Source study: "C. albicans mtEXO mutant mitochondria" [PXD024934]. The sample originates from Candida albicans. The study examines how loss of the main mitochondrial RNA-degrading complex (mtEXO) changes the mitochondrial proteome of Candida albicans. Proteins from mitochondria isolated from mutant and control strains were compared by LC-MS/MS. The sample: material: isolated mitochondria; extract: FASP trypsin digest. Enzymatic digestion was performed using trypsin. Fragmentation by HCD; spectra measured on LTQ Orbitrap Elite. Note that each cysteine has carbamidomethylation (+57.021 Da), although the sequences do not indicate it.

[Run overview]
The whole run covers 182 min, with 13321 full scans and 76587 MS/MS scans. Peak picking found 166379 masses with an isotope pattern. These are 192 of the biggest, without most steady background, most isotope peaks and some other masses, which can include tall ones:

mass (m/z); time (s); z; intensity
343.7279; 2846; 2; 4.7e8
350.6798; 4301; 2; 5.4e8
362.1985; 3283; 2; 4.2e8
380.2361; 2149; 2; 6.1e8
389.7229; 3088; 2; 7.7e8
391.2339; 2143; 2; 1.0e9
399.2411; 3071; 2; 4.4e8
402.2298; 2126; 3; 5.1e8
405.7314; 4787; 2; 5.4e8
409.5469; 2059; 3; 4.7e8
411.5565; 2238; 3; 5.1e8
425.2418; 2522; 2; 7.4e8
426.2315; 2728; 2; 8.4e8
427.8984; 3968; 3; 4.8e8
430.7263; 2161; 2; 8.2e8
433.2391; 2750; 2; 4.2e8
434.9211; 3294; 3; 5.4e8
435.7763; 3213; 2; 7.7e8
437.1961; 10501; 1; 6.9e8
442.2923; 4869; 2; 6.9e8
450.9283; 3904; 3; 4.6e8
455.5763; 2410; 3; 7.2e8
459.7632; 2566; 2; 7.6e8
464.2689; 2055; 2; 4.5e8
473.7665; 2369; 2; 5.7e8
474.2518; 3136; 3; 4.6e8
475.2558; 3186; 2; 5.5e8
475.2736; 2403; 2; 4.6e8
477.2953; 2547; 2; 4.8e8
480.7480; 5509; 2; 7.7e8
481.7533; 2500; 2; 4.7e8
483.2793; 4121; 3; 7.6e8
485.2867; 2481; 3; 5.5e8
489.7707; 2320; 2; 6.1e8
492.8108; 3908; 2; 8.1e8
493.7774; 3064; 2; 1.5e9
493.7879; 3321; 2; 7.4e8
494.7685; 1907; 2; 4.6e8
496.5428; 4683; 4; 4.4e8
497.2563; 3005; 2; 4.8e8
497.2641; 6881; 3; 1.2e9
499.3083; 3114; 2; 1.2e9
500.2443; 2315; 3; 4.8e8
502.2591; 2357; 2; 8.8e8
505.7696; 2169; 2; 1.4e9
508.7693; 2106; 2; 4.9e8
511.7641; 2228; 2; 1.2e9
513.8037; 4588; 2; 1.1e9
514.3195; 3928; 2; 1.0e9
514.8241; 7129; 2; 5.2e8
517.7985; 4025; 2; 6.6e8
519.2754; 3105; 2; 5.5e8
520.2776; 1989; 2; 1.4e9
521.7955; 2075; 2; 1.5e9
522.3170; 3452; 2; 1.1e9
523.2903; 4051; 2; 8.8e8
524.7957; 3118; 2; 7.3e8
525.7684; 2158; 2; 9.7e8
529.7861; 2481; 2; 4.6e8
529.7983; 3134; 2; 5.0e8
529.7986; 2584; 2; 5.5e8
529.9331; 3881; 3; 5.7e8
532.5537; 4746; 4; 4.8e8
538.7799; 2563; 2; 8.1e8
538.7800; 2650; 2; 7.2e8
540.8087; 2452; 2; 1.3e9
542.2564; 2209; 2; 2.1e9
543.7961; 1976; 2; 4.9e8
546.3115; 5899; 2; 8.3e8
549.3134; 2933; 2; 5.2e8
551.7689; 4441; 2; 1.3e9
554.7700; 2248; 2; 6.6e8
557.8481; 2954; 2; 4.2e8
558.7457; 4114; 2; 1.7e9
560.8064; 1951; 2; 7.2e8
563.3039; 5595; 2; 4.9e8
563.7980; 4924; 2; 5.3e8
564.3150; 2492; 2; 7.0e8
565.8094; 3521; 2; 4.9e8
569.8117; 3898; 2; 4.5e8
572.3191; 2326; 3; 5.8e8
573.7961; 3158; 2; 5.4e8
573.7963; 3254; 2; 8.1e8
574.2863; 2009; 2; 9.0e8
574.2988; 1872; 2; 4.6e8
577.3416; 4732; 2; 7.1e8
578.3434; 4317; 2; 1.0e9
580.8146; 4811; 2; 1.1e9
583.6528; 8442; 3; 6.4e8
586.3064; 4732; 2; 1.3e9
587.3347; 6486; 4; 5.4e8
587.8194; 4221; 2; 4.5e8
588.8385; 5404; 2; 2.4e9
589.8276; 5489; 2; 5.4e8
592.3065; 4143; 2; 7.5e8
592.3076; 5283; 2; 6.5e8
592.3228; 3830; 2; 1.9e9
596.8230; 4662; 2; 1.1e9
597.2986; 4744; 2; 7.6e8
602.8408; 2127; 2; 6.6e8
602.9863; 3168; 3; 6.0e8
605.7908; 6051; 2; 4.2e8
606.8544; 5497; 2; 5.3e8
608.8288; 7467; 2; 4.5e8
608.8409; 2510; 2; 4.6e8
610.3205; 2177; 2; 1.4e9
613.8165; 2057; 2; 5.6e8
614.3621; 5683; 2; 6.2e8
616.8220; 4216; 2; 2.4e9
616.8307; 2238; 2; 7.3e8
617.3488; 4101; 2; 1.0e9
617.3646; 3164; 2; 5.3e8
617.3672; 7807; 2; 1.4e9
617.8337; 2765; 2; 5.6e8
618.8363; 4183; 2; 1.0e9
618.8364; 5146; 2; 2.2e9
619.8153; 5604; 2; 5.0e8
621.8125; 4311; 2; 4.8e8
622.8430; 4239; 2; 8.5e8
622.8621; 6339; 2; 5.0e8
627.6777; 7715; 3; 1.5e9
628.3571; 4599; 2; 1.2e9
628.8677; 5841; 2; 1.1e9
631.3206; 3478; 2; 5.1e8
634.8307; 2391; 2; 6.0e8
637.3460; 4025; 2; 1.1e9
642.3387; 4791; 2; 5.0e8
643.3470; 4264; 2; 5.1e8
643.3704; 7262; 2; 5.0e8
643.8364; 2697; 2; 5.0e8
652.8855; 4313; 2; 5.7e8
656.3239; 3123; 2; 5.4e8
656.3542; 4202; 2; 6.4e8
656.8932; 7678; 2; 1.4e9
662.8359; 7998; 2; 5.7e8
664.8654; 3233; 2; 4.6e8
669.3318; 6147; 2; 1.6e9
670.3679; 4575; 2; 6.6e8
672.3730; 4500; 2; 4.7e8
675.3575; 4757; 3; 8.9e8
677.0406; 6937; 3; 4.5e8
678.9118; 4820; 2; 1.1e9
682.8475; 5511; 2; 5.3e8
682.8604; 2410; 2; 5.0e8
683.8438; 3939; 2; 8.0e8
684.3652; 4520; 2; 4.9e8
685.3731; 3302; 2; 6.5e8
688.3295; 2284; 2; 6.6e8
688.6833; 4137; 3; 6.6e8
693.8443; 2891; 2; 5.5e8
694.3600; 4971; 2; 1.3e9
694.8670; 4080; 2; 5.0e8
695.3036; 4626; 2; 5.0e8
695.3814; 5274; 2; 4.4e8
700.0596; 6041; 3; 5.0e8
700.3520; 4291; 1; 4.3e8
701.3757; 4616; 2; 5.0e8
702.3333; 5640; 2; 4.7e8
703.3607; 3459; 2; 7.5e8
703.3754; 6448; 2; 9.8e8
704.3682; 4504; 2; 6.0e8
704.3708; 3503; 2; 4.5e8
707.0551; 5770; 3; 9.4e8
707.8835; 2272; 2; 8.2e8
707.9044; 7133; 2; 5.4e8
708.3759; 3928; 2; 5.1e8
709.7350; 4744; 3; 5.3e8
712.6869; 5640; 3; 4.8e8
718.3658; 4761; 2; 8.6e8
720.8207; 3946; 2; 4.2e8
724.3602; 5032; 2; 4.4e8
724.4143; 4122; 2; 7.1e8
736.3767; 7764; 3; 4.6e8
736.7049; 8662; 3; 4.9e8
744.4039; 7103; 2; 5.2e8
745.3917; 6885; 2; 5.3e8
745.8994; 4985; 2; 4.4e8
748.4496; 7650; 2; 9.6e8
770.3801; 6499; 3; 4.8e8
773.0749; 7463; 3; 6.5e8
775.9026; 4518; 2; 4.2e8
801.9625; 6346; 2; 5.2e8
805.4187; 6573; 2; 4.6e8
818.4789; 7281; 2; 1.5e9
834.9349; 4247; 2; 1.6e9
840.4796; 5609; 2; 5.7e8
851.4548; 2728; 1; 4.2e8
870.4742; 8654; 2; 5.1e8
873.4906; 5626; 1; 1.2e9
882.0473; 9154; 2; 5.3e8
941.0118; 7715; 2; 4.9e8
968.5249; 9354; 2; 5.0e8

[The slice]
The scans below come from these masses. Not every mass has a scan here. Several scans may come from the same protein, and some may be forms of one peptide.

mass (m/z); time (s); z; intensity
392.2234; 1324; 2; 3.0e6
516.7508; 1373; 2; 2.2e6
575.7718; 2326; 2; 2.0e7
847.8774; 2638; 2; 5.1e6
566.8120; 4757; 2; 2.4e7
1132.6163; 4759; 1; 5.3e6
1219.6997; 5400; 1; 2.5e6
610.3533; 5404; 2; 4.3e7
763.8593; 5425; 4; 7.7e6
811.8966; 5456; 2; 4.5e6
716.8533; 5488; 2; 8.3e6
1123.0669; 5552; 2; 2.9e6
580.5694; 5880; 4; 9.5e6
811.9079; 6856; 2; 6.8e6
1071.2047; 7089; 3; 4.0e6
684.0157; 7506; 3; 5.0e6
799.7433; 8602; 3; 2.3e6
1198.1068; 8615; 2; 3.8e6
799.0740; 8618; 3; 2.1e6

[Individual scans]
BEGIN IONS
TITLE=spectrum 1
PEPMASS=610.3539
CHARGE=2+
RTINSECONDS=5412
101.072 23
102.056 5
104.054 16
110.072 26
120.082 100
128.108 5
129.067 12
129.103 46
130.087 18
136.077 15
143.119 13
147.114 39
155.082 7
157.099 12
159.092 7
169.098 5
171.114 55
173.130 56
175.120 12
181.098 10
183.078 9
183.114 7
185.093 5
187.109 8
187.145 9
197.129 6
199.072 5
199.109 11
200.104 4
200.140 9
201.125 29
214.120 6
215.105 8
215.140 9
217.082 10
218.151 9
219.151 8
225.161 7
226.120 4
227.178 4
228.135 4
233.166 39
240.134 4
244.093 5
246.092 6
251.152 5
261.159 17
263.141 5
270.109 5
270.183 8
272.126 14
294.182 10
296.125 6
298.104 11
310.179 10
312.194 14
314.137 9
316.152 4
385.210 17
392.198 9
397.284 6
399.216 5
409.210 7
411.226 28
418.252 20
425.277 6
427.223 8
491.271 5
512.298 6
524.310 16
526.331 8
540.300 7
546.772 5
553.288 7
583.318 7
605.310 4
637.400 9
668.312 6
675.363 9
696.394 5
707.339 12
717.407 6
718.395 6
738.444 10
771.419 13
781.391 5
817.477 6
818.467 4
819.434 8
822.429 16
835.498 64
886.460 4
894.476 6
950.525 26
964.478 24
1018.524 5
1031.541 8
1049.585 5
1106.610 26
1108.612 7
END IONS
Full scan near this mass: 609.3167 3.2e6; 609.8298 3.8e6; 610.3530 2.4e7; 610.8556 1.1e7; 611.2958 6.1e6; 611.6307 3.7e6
Peak annotations:
y1 147.114
y2 310.179
y3 411.226
y4 524.310
y5 637.400
y6 738.444
y7 835.498
y7 2+ 418.252
y8 950.525
y9 1049.585
y10 1106.610
b2 171.114
b3 270.183
b4 385.210
b6 583.318
b7 696.394
y1-H2O 129.103
y1-NH3 130.087
y7-NH3 818.467
a2 143.119
int GVD 272.126
int PTL-H2O 294.182
int DPT-H2O 296.125
int PTL 312.194
int DPT 314.137
int PTLI 425.277
int DPTL 427.223
int PTLIT 526.331
immonium Y 136.077
Peptide: IGVDPTLITYK
Assignment confidence: 99%

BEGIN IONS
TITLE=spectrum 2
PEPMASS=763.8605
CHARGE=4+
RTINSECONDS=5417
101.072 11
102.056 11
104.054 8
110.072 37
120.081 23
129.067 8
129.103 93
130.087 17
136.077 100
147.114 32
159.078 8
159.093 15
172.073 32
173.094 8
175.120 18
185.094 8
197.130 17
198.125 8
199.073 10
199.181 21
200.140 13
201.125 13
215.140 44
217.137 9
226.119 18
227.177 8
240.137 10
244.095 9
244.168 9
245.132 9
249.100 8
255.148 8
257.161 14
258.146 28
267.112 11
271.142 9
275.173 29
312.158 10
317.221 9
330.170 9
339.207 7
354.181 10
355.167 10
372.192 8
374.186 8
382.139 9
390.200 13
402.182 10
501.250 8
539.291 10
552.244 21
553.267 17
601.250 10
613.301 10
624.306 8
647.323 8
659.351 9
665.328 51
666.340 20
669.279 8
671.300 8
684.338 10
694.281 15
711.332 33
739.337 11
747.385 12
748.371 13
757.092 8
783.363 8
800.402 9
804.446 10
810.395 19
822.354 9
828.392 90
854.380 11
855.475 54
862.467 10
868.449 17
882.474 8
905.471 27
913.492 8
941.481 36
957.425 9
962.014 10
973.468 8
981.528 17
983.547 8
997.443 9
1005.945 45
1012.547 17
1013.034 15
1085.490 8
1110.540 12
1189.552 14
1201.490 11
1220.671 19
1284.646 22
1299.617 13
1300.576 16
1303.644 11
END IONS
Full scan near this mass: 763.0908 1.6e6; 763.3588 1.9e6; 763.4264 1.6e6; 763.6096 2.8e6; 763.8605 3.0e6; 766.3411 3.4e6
Peak annotations:
y1 147.114
y2 275.173
y3 390.200
y4 553.267
y5 624.306
y6 711.332
y7 810.395
y8 973.468
y10 1189.552
y16 2+ 957.425
y17 2+ 1005.945
b2 267.112
b3 382.139
b5 552.244
b6 665.328
b7 828.392
b8 941.481
y1-H2O 129.103
y1-NH3 130.087
y2-H2O 257.161
y2-NH3 258.146
y3-H2O 372.192
y9-NH3 1085.490
y11-NH3 1300.576
y13-NH3 2+ 783.363
y17-NH3 2+ 997.443
b2-H2O 249.100
b6-H2O 647.323
a1 102.056
a7 800.402
int SA 159.078
int PS 185.094
int VP 197.130
int DQ 244.095
int PSEDQH 694.281
immonium Q 101.072
immonium H 110.072
immonium Y 136.077
Peptide: EHDLGIYIVPSEDQHQSEYVSAYDQK via the M+2 peak
Assignment confidence: 99%

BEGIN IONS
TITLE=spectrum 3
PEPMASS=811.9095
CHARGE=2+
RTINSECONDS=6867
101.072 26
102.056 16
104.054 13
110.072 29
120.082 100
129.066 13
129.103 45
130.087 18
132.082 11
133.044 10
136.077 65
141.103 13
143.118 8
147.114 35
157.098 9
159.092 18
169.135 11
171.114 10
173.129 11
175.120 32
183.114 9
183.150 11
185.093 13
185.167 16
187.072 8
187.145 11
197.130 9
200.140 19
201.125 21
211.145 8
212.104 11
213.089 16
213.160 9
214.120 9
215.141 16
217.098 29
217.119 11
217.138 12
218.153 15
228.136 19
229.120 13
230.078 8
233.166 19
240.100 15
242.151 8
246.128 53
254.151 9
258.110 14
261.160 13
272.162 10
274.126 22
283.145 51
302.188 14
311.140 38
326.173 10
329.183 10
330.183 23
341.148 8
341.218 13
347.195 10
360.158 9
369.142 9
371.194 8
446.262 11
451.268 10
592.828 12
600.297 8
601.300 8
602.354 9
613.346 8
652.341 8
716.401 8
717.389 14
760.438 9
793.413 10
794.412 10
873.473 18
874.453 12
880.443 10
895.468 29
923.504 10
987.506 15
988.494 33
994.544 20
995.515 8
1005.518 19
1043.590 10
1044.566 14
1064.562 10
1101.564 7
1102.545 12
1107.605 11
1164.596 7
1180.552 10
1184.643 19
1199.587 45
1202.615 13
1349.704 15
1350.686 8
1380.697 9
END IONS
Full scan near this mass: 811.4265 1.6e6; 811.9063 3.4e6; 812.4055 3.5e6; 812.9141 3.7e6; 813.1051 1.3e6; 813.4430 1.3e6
Peak annotations:
y1 175.120
y8 987.506
y10 1199.587
y10 2+ 600.297
b2 311.140
a2 283.145
int IPD 326.173
immonium E 102.056
immonium F 120.082
immonium Y 136.077
immonium W 159.092
Peptide: FYIPDNANWEVVR
Assignment confidence: 99%

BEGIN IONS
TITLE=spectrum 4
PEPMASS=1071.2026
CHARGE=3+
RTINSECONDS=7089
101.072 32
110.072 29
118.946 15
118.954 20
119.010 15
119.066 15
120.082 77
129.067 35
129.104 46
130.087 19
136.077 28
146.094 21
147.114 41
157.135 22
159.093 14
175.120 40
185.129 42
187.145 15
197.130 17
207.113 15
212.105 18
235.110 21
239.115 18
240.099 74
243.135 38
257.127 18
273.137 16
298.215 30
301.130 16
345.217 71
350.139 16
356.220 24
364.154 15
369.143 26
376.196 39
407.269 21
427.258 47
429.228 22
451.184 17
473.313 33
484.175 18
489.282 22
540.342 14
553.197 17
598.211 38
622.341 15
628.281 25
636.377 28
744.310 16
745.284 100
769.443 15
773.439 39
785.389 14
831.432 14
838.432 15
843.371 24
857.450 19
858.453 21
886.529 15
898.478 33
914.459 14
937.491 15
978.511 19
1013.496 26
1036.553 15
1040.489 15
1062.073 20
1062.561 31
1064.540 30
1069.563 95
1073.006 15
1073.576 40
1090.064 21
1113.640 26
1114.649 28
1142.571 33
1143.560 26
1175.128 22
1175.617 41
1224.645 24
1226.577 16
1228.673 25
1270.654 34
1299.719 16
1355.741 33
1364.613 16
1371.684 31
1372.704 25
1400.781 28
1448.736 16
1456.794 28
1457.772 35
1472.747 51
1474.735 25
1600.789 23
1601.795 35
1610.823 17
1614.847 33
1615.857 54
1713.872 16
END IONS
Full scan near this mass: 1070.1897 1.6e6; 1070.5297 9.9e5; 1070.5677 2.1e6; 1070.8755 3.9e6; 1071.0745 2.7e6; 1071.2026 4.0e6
Peak annotations:
y1 147.114
y3 345.217
y4 473.313
y5 636.377
y6 773.439
y7 886.529
y10 1113.640
y11 1228.673
y12 1299.719
y16 1615.857
y21 2+ 1090.064
y23 2+ 1175.128
y24 2+ 1224.645
b2 257.127
y1-H2O 129.104
y1-NH3 130.087
b2-H2O 239.115
b2-NH3 240.099
b3-NH3 369.143
b4-NH3 484.175
b5-NH3 598.211
b6-NH3 745.284
b7-H2O 843.371
a1 101.072
precursor-H2O 3+ 1064.540
int SFD 350.139
int FDT 364.154
int HYK 429.228
int SFDT 451.184
immonium H 110.072
immonium F 120.082
immonium Y 136.077
y10 iso1 1114.649
Peptide: QQEDNFVGLSFDTISATGAN(+0.98)GAVIHYKPTK via the M+2 peak
Assignment confidence: 90%

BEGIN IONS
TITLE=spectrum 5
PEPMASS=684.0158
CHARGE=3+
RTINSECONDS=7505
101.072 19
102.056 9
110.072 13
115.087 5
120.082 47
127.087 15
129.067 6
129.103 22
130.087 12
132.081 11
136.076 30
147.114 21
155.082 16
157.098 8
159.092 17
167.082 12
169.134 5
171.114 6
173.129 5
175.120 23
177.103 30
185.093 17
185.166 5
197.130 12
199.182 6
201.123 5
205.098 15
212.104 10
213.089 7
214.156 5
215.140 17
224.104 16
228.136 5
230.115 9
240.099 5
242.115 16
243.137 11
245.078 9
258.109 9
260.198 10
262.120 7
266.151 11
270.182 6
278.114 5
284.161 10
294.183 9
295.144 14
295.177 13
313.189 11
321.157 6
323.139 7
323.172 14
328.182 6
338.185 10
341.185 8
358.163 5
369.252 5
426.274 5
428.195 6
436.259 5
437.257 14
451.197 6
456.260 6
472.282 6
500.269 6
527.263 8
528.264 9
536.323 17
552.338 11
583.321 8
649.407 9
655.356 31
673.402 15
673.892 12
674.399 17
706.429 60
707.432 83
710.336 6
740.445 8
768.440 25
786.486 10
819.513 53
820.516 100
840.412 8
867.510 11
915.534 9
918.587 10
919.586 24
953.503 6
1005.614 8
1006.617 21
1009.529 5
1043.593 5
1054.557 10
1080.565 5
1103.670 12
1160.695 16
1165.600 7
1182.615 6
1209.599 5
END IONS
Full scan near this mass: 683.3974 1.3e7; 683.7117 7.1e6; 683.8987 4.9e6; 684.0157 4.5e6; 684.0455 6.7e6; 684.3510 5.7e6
Peak annotations:
y1 147.114
y2 294.183
y8 1009.529
y9 1080.565
y10 1209.599
b2 258.109
y1-H2O 129.103
y1-NH3 130.087
b2-H2O 240.099
b6-H2O 710.336
a1 101.072
a2 230.115
immonium E 102.056
immonium F 120.082
Peptide: QELIDEIEADEKLTEFK
Assignment confidence: 90%

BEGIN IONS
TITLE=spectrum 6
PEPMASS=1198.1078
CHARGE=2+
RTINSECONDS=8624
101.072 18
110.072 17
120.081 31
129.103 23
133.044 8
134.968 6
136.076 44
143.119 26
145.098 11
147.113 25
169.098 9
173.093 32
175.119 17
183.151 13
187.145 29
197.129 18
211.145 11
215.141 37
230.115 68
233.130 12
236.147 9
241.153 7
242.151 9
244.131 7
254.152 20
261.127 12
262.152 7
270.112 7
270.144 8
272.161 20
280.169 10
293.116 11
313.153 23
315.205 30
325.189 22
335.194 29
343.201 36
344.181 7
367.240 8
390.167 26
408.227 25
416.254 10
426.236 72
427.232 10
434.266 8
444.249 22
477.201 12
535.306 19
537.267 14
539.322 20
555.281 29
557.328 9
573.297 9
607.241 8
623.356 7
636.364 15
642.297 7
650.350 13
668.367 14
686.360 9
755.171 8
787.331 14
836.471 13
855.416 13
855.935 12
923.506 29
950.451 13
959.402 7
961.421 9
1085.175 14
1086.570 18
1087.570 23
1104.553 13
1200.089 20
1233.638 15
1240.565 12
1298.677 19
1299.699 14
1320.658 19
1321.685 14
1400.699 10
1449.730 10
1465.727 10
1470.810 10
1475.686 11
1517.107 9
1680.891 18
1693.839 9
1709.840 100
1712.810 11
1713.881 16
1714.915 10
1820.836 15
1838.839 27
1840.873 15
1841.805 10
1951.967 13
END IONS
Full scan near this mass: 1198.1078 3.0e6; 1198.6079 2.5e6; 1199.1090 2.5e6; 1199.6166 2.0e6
Peak annotations:
y1 147.113
y3 335.194
y4 434.266
y5 535.306
y6 636.364
y8 836.471
y9 923.506
y10 1086.570
y11 1233.638
y12 1320.658
y13 1449.730
y15 1709.840
y15 2+ 855.416
y16 1838.839
y17 1951.967
b2 173.093
b3 230.115
b4 343.201
b5 444.249
b6 557.328
b7 686.360
y1-H2O 129.103
y4-H2O 416.254
y16-H2O 1820.836
b4-H2O 325.189
b5-H2O 426.236
b6-H2O 539.322
b7-H2O 668.367
a2 145.098
a4 315.205
int IT-CO 187.145
int IT-H2O 197.129
int IT 215.141
int PY-CO 233.130
int AGI 242.151
int GIT-H2O 254.152
int PY 261.127
int GIT 272.161
int YE 293.116
int TIE 344.181
int EPY 390.167
int PYES 477.201
int PYESFY 787.331
immonium F 120.081
immonium Y 136.076
y10 iso1 1087.570
Peptide: TAGITIEPYESFYSSLTTVSTK
Assignment confidence: 99%

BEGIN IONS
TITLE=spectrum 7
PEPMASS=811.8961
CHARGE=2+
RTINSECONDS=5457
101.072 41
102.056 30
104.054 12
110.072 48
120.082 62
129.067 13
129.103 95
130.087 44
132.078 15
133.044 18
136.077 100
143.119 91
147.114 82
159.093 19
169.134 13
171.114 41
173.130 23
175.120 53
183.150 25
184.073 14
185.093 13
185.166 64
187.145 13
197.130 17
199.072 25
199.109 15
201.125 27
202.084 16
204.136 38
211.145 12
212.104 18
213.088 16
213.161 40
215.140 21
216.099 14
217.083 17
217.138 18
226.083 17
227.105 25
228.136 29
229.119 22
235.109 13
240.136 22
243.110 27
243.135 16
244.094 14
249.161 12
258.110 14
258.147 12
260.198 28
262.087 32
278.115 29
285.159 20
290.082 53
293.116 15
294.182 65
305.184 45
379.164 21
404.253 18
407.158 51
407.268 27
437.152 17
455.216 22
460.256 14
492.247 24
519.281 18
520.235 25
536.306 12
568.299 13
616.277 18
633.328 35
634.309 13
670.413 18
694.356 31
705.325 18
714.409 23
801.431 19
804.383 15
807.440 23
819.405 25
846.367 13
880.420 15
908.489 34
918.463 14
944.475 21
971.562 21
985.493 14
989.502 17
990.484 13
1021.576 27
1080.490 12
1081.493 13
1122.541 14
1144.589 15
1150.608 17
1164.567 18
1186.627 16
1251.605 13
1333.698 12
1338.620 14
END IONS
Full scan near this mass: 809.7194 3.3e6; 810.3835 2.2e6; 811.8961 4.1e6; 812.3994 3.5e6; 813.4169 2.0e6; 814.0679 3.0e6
Peak annotations:
y1 147.114
y2 260.198
y6 714.409
y7 801.431
y9 971.562
y11 1186.627
y12 1333.698
b2 290.082
b3 437.152
y1-H2O 129.103
y1-NH3 130.087
a1 133.044
a2 262.087
immonium Q 101.072
immonium E 102.056
immonium F 120.082
Peptide: CEFSQGLSPVEELK
Assignment confidence: 75%

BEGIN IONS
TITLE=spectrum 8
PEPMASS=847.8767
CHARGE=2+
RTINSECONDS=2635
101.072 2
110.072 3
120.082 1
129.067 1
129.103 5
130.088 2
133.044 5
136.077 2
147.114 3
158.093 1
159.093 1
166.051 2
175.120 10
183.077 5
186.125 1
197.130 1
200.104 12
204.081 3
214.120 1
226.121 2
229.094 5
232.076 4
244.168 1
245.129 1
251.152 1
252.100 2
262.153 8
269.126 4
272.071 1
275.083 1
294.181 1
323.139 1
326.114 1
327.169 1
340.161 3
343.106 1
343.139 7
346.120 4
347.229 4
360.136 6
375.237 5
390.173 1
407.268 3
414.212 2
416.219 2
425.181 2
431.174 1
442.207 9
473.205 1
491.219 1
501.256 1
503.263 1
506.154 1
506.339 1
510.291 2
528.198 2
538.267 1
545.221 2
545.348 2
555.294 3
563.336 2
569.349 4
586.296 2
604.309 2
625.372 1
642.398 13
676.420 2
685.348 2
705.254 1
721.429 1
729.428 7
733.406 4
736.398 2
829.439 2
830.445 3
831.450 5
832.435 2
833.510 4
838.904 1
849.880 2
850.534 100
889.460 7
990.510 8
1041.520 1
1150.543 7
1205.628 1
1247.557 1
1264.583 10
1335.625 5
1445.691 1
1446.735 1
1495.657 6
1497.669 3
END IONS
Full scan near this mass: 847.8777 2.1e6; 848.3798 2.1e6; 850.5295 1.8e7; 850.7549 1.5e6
Peak annotations:
y1 175.120
y2 262.153
y3 375.237
y5 545.348
y6 642.398
y7 729.428
y8 889.460
y9 990.510
y10 1150.543
y11 1264.583
y12 1335.625
y13 1495.657
b2 200.104
b3 360.136
b4 431.174
b5 545.221
b6 705.254
y1-NH3 158.093
y2-NH3 245.129
y6-NH3 625.372
y11-NH3 1247.557
b2-NH3 183.077
b3-NH3 343.106
int CAN 346.120
int CANC 506.154
immonium Q 101.072
immonium C(cam) 133.044
Peptide: AQCANCTCSPGLISR
Assignment confidence: 99%

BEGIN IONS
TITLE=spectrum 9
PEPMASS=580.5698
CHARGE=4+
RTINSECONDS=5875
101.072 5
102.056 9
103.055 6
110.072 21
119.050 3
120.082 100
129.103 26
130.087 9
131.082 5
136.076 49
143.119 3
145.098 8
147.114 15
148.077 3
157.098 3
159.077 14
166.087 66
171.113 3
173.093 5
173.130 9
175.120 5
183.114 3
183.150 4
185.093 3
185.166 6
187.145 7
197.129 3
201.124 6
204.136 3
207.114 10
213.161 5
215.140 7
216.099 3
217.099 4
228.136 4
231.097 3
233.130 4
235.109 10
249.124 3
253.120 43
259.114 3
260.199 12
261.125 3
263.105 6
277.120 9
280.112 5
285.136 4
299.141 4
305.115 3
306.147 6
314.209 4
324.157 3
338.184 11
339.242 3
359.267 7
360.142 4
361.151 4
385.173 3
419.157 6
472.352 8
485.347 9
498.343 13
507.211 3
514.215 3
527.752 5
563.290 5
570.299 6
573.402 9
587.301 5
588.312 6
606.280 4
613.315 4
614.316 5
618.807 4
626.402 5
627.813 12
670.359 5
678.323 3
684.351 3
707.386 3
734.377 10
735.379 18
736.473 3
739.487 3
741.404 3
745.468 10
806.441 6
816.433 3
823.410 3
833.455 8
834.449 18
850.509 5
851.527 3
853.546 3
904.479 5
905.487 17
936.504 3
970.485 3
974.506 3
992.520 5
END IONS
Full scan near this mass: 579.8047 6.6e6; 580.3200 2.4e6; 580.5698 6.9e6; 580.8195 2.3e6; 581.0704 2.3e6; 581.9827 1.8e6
Peak annotations:
y1 147.114
y2 260.199
y3 359.267
y4 472.352
y5 573.402
y7 850.509
b2 201.124
b3 338.184
b5 613.315
b6 741.404
b10 2+ 563.290
b11 2+ 627.813
b12 2+ 684.351
y1-H2O 129.103
y1-NH3 130.087
b2-H2O 183.114
b11-H2O 2+ 618.807
a2 173.130
int TLV 314.209
int PSAE 385.173
int PSAEE 514.215
immonium Q 101.072
immonium E 102.056
immonium H 110.072
immonium F 120.082
immonium Y 136.076
b5 iso1 614.316
Peptide: TVHFQKPSAEEITNYTLVLK via the M+1 peak
Assignment confidence: 99%

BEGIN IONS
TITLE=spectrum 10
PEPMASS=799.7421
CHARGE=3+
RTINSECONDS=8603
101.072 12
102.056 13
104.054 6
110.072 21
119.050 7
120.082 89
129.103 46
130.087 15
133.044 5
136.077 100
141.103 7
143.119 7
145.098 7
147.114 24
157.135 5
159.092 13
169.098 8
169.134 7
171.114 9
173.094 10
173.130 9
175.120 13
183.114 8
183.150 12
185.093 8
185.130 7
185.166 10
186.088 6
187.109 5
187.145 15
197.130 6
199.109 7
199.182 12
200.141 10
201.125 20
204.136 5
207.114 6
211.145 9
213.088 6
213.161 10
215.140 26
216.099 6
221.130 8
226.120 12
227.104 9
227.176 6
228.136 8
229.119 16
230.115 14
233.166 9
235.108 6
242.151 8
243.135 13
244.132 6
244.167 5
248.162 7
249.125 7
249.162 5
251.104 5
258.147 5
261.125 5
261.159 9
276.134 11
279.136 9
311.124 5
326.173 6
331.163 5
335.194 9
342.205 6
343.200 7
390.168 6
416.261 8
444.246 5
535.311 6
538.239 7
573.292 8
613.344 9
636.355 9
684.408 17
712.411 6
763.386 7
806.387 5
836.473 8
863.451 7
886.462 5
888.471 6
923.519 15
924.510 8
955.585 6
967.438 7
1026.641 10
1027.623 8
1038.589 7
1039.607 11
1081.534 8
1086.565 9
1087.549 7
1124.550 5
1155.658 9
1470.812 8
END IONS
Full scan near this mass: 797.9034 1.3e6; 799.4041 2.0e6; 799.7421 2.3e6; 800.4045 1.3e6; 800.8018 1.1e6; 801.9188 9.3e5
Peak annotations:
y1 147.114
y2 248.162
y3 335.194
y5 535.311
y6 636.355
y8 836.473
y9 923.519
y10 1086.565
b2 173.094
b3 230.115
b4 343.200
b5 444.246
y1-H2O 129.103
y1-NH3 130.087
y3-H2O 2+ 159.092
a2 145.098
int AGI 242.151
int EPY 390.168
immonium E 102.056
immonium F 120.082
immonium Y 136.077
Peptide: TAGITIEPYESFYSSLTTVSTK via the M+2 peak
Assignment confidence: 99%

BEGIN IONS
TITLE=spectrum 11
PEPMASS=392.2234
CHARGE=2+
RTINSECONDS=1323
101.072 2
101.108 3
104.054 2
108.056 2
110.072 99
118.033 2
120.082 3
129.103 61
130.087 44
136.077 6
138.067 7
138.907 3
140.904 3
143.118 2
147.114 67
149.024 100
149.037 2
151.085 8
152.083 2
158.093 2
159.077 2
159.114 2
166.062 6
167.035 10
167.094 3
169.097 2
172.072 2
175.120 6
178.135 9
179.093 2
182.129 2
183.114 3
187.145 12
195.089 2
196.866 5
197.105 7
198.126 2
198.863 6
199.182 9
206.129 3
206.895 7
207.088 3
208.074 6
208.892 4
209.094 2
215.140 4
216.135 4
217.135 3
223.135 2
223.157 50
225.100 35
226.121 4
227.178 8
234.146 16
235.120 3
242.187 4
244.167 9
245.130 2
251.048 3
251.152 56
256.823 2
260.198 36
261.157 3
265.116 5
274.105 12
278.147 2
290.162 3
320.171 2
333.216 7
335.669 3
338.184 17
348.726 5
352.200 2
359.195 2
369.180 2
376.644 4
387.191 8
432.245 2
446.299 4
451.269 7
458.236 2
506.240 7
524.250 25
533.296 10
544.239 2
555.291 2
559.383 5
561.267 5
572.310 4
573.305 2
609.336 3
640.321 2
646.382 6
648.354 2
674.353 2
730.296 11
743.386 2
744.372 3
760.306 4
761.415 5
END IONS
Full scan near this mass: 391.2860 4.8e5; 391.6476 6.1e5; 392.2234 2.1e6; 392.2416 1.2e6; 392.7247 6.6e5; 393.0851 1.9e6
Peak annotations:
y1 147.114
y2 260.198
y4 432.245
y5 533.296
y6 646.382
b2 251.152
b3 352.200
b5 524.250
y1-H2O 129.103
y1-NH3 130.087
y2-H2O 242.187
b5-H2O 506.240
a2 223.157
int TG 159.077
int LT-CO 187.145
int LT 215.140
int TGD 274.105
int LTGD 387.191
immonium K 101.108
immonium H 110.072
Peptide: HLTGDIK
Assignment confidence: 99%

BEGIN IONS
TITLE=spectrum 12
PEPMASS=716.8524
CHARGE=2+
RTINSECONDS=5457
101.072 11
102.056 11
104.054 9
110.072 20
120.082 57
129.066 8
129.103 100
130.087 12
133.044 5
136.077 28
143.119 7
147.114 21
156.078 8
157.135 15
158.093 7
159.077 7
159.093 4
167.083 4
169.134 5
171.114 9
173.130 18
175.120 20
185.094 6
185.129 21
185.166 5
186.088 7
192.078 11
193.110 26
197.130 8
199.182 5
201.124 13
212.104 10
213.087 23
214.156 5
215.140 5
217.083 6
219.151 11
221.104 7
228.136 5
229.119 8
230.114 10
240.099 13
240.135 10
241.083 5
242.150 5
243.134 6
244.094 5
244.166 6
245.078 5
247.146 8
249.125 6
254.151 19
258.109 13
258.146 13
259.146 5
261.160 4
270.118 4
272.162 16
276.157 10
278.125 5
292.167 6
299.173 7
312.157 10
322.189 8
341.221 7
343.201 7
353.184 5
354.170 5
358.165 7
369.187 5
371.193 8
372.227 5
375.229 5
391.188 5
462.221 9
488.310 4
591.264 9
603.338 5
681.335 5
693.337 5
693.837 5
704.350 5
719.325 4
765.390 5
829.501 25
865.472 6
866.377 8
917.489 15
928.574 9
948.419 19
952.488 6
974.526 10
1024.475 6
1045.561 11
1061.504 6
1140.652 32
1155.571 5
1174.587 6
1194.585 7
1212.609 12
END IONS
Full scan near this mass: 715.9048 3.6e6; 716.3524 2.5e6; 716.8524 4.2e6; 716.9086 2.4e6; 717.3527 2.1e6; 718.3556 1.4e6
Peak annotations:
y1 147.114
y2 276.157
y3 391.188
y4 462.221
y5 591.264
y6 704.350
y8 948.419
y9 1061.504
y10 1174.587
b2 258.109
b3 371.193
y1-H2O 129.103
y1-NH3 130.087
y2-H2O 258.146
b2-H2O 240.099
b2-NH3 241.083
b3-H2O 353.184
b3-NH3 354.170
a1 101.072
a2 230.114
a3 343.201
immonium E 102.056
Peptide: QELIDEIEADEK via the M+1 peak
Assignment confidence: 99%

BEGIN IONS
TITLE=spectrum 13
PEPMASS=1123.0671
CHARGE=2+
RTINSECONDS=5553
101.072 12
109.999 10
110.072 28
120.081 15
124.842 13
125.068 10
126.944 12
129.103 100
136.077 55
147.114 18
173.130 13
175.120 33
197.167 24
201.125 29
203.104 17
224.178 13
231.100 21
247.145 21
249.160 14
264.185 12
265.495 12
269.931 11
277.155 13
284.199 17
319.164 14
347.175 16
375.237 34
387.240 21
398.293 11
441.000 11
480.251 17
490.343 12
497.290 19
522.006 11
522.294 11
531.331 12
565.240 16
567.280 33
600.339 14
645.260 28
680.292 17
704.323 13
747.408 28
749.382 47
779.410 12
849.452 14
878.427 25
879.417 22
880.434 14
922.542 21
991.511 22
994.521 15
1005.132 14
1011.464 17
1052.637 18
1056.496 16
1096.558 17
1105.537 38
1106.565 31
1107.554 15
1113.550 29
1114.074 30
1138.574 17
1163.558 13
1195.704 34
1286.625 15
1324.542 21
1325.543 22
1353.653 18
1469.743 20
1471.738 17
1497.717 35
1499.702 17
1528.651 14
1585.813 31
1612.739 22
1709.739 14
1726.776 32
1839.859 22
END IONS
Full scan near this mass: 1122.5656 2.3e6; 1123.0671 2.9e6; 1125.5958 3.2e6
Peak annotations:
y1 175.120
y3 375.237
y7 749.382
y8 878.427
y9 991.511
y10 1138.574
y12 1353.653
y14 1497.717
y15 1612.739
y16 1726.776
y17 1839.859
b6 747.408
b10 1106.565
y16-NH3 1709.739
b2-H2O 224.178
b3-H2O 387.240
precursor-H2O 2+ 1113.550
immonium Q 101.072
immonium F 120.081
immonium Y 136.077
Peptide: KLYLNDSGSQFLEGTTDVTR via the M+1 peak
Assignment confidence: 99%

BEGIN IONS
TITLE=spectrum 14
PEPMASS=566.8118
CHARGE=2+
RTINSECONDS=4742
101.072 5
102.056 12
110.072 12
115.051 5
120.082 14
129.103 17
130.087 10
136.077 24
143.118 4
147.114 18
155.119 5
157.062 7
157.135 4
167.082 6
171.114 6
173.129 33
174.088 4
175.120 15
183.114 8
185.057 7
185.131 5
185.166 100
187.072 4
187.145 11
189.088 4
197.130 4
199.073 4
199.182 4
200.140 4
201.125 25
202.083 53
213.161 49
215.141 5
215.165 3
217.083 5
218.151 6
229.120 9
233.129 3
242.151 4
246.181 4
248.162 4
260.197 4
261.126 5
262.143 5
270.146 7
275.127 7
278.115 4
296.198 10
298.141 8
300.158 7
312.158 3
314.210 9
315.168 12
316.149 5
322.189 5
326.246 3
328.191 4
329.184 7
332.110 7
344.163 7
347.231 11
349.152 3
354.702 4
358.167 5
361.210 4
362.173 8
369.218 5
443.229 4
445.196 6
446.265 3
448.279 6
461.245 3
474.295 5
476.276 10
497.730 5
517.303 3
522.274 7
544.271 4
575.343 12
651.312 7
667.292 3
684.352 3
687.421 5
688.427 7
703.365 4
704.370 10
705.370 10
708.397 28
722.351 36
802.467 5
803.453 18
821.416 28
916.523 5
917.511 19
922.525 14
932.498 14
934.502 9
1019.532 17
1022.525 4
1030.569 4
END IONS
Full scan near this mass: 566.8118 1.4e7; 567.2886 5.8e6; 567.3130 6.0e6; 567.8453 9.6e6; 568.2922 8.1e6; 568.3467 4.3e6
Peak annotations:
y1 147.114
y2 260.197
y3 347.231
y4 476.276
y5 575.343
y6 688.427
y7 803.453
y8 932.498
y9 1019.532
b2 201.125
b4 445.196
y1-H2O 129.103
y1-NH3 130.087
b2-H2O 183.114
b3-H2O 312.158
a2 173.129
immonium E 102.056
Peptide: LSEDIVESLK
Assignment confidence: 99%
Likely co-fragmented peptide: VLDSLQLVDK (2+, m/z 565.33): b2 213.161, y2 262.143, b3 328.191, y3 361.210, y4 474.295, y7 802.467

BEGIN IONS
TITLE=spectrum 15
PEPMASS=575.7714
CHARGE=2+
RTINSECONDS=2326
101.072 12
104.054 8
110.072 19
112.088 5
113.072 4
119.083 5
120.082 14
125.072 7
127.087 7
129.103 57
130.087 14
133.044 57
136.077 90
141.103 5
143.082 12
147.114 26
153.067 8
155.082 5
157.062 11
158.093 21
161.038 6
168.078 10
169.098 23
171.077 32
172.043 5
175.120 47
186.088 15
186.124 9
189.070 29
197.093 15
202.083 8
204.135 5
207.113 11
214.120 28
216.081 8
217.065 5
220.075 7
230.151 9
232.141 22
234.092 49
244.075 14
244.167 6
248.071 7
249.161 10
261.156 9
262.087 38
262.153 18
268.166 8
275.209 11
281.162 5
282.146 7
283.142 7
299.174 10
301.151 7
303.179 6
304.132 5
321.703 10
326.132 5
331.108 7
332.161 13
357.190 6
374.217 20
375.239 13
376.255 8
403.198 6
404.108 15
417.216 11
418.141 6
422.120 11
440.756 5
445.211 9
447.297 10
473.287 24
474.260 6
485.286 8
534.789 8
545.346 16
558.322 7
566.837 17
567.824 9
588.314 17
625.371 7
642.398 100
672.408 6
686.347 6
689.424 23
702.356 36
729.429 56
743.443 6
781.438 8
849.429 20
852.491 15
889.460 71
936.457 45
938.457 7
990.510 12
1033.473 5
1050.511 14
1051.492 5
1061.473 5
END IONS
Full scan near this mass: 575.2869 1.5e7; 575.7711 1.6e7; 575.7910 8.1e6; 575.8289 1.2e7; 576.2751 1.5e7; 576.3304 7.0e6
Relative to scan 8, the neutral mass is about 544.21 Da lighter. The peaks in common include scan 8's y1, y2, y3, y5, y6, y7, y8 and y9.
Peak annotations:
y1 175.120
y2 262.153
y3 375.239
y5 545.346
y6 642.398
y6 2+ 321.703
y7 729.429
y8 889.460
y9 990.510
b2 262.087
b3 422.120
y1-NH3 158.093
y6-NH3 625.371
b2-H2O 244.075
b3-H2O 404.108
a1 133.044
a2 234.092
int PGL 268.166
immonium R-NH3 112.088
Peptide: CTCSPGLISR
Assignment confidence: 99%

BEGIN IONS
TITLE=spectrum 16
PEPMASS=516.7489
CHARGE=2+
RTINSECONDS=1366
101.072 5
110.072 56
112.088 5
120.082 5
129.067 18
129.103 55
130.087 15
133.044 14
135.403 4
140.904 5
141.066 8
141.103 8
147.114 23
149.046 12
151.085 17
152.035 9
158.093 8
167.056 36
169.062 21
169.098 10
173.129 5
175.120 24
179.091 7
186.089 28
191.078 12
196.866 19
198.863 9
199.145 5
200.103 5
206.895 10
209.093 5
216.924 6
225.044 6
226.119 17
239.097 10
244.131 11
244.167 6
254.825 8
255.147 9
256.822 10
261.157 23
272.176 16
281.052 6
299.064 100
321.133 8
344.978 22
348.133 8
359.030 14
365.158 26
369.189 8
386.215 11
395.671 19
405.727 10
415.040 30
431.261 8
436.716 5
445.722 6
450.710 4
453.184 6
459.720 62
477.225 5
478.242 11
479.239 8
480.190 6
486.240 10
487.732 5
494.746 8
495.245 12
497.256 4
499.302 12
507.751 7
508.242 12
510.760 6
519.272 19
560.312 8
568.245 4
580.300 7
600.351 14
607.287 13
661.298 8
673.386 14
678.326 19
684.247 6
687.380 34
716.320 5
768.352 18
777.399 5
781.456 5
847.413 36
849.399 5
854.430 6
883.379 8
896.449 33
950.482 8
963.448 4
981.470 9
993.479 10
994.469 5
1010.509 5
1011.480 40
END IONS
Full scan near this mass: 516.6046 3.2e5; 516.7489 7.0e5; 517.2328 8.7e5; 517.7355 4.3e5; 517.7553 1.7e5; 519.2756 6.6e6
Peak annotations:
y1 175.120
y2 272.176
y3 386.215
y4 499.302
y5 600.351
y6 687.380
y7 847.413
b2 186.089
y2-NH3 255.147
y3-NH3 369.189
y8-H2O 2+ 479.239
b2-NH3 169.062
a2 158.093
precursor-H2O 2+ 507.751
precursor-NH3 2+ 508.242
immonium Q 101.072
immonium R-NH3 112.088
immonium C(cam) 133.044
Peptide: GQCSTINPR
Assignment confidence: 99%

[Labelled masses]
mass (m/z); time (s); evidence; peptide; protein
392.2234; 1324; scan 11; HLTGDIK; Xaa-Pro aminopeptidase (A0A1D8PG26)
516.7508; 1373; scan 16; GQCSTINPR; Xaa-Pro aminopeptidase (A0A1D8PG26)
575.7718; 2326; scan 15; CTCSPGLISR; Xaa-Pro aminopeptidase (A0A1D8PG26)
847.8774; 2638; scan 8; AQCANCTCSPGLISR; Xaa-Pro aminopeptidase (A0A1D8PG26)
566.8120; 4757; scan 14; LSEDIVESLK; Xaa-Pro aminopeptidase (A0A1D8PG26)
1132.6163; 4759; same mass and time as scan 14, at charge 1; LSEDIVESLK; Xaa-Pro aminopeptidase (A0A1D8PG26)
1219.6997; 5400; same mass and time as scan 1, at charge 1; IGVDPTLITYK; Xaa-Pro aminopeptidase (A0A1D8PG26)
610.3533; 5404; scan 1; IGVDPTLITYK; Xaa-Pro aminopeptidase (A0A1D8PG26)
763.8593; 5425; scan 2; EHDLGIYIVPSEDQHQSEYVSAYDQK via the M+2 peak; Xaa-Pro aminopeptidase (A0A1D8PG26)
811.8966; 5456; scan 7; CEFSQGLSPVEELK (uncertain); Xaa-Pro aminopeptidase (A0A1D8PG26), if the peptide is right
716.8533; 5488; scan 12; QELIDEIEADEK via the M+1 peak; Xaa-Pro aminopeptidase (A0A1D8PG26)
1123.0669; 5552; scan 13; KLYLNDSGSQFLEGTTDVTR via the M+1 peak; Xaa-Pro aminopeptidase (A0A1D8PG26)
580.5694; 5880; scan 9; TVHFQKPSAEEITNYTLVLK via the M+1 peak; Xaa-Pro aminopeptidase (A0A1D8PG26)
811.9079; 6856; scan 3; FYIPDNANWEVVR; Xaa-Pro aminopeptidase (A0A1D8PG26)
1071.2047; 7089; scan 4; QQEDNFVGLSFDTISATGAN(+0.98)GAVIHYKPTK via the M+2 peak; Xaa-Pro aminopeptidase (A0A1D8PG26)
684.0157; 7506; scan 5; QELIDEIEADEKLTEFK; Xaa-Pro aminopeptidase (A0A1D8PG26)
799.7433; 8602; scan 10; TAGITIEPYESFYSSLTTVSTK via the M+2 peak; Xaa-Pro aminopeptidase (A0A1D8PG26)
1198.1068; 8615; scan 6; TAGITIEPYESFYSSLTTVSTK; Xaa-Pro aminopeptidase (A0A1D8PG26)
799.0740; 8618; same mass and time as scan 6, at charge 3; TAGITIEPYESFYSSLTTVSTK; Xaa-Pro aminopeptidase (A0A1D8PG26)

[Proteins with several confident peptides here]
- Scans 1, 2, 3, 4, 5, 6, 8, 9, 10, 11, 12, 13, 14, 15 and 16: 14 peptides of Xaa-Pro aminopeptidase (CAALFM_C200360CA, A0A1D8PG26). These scans cover residues 8-22, 84-109, 194-204, 275-281, 328-359, 367-379 and 433-528 of its 699 residues. Scan 7 may belong here too.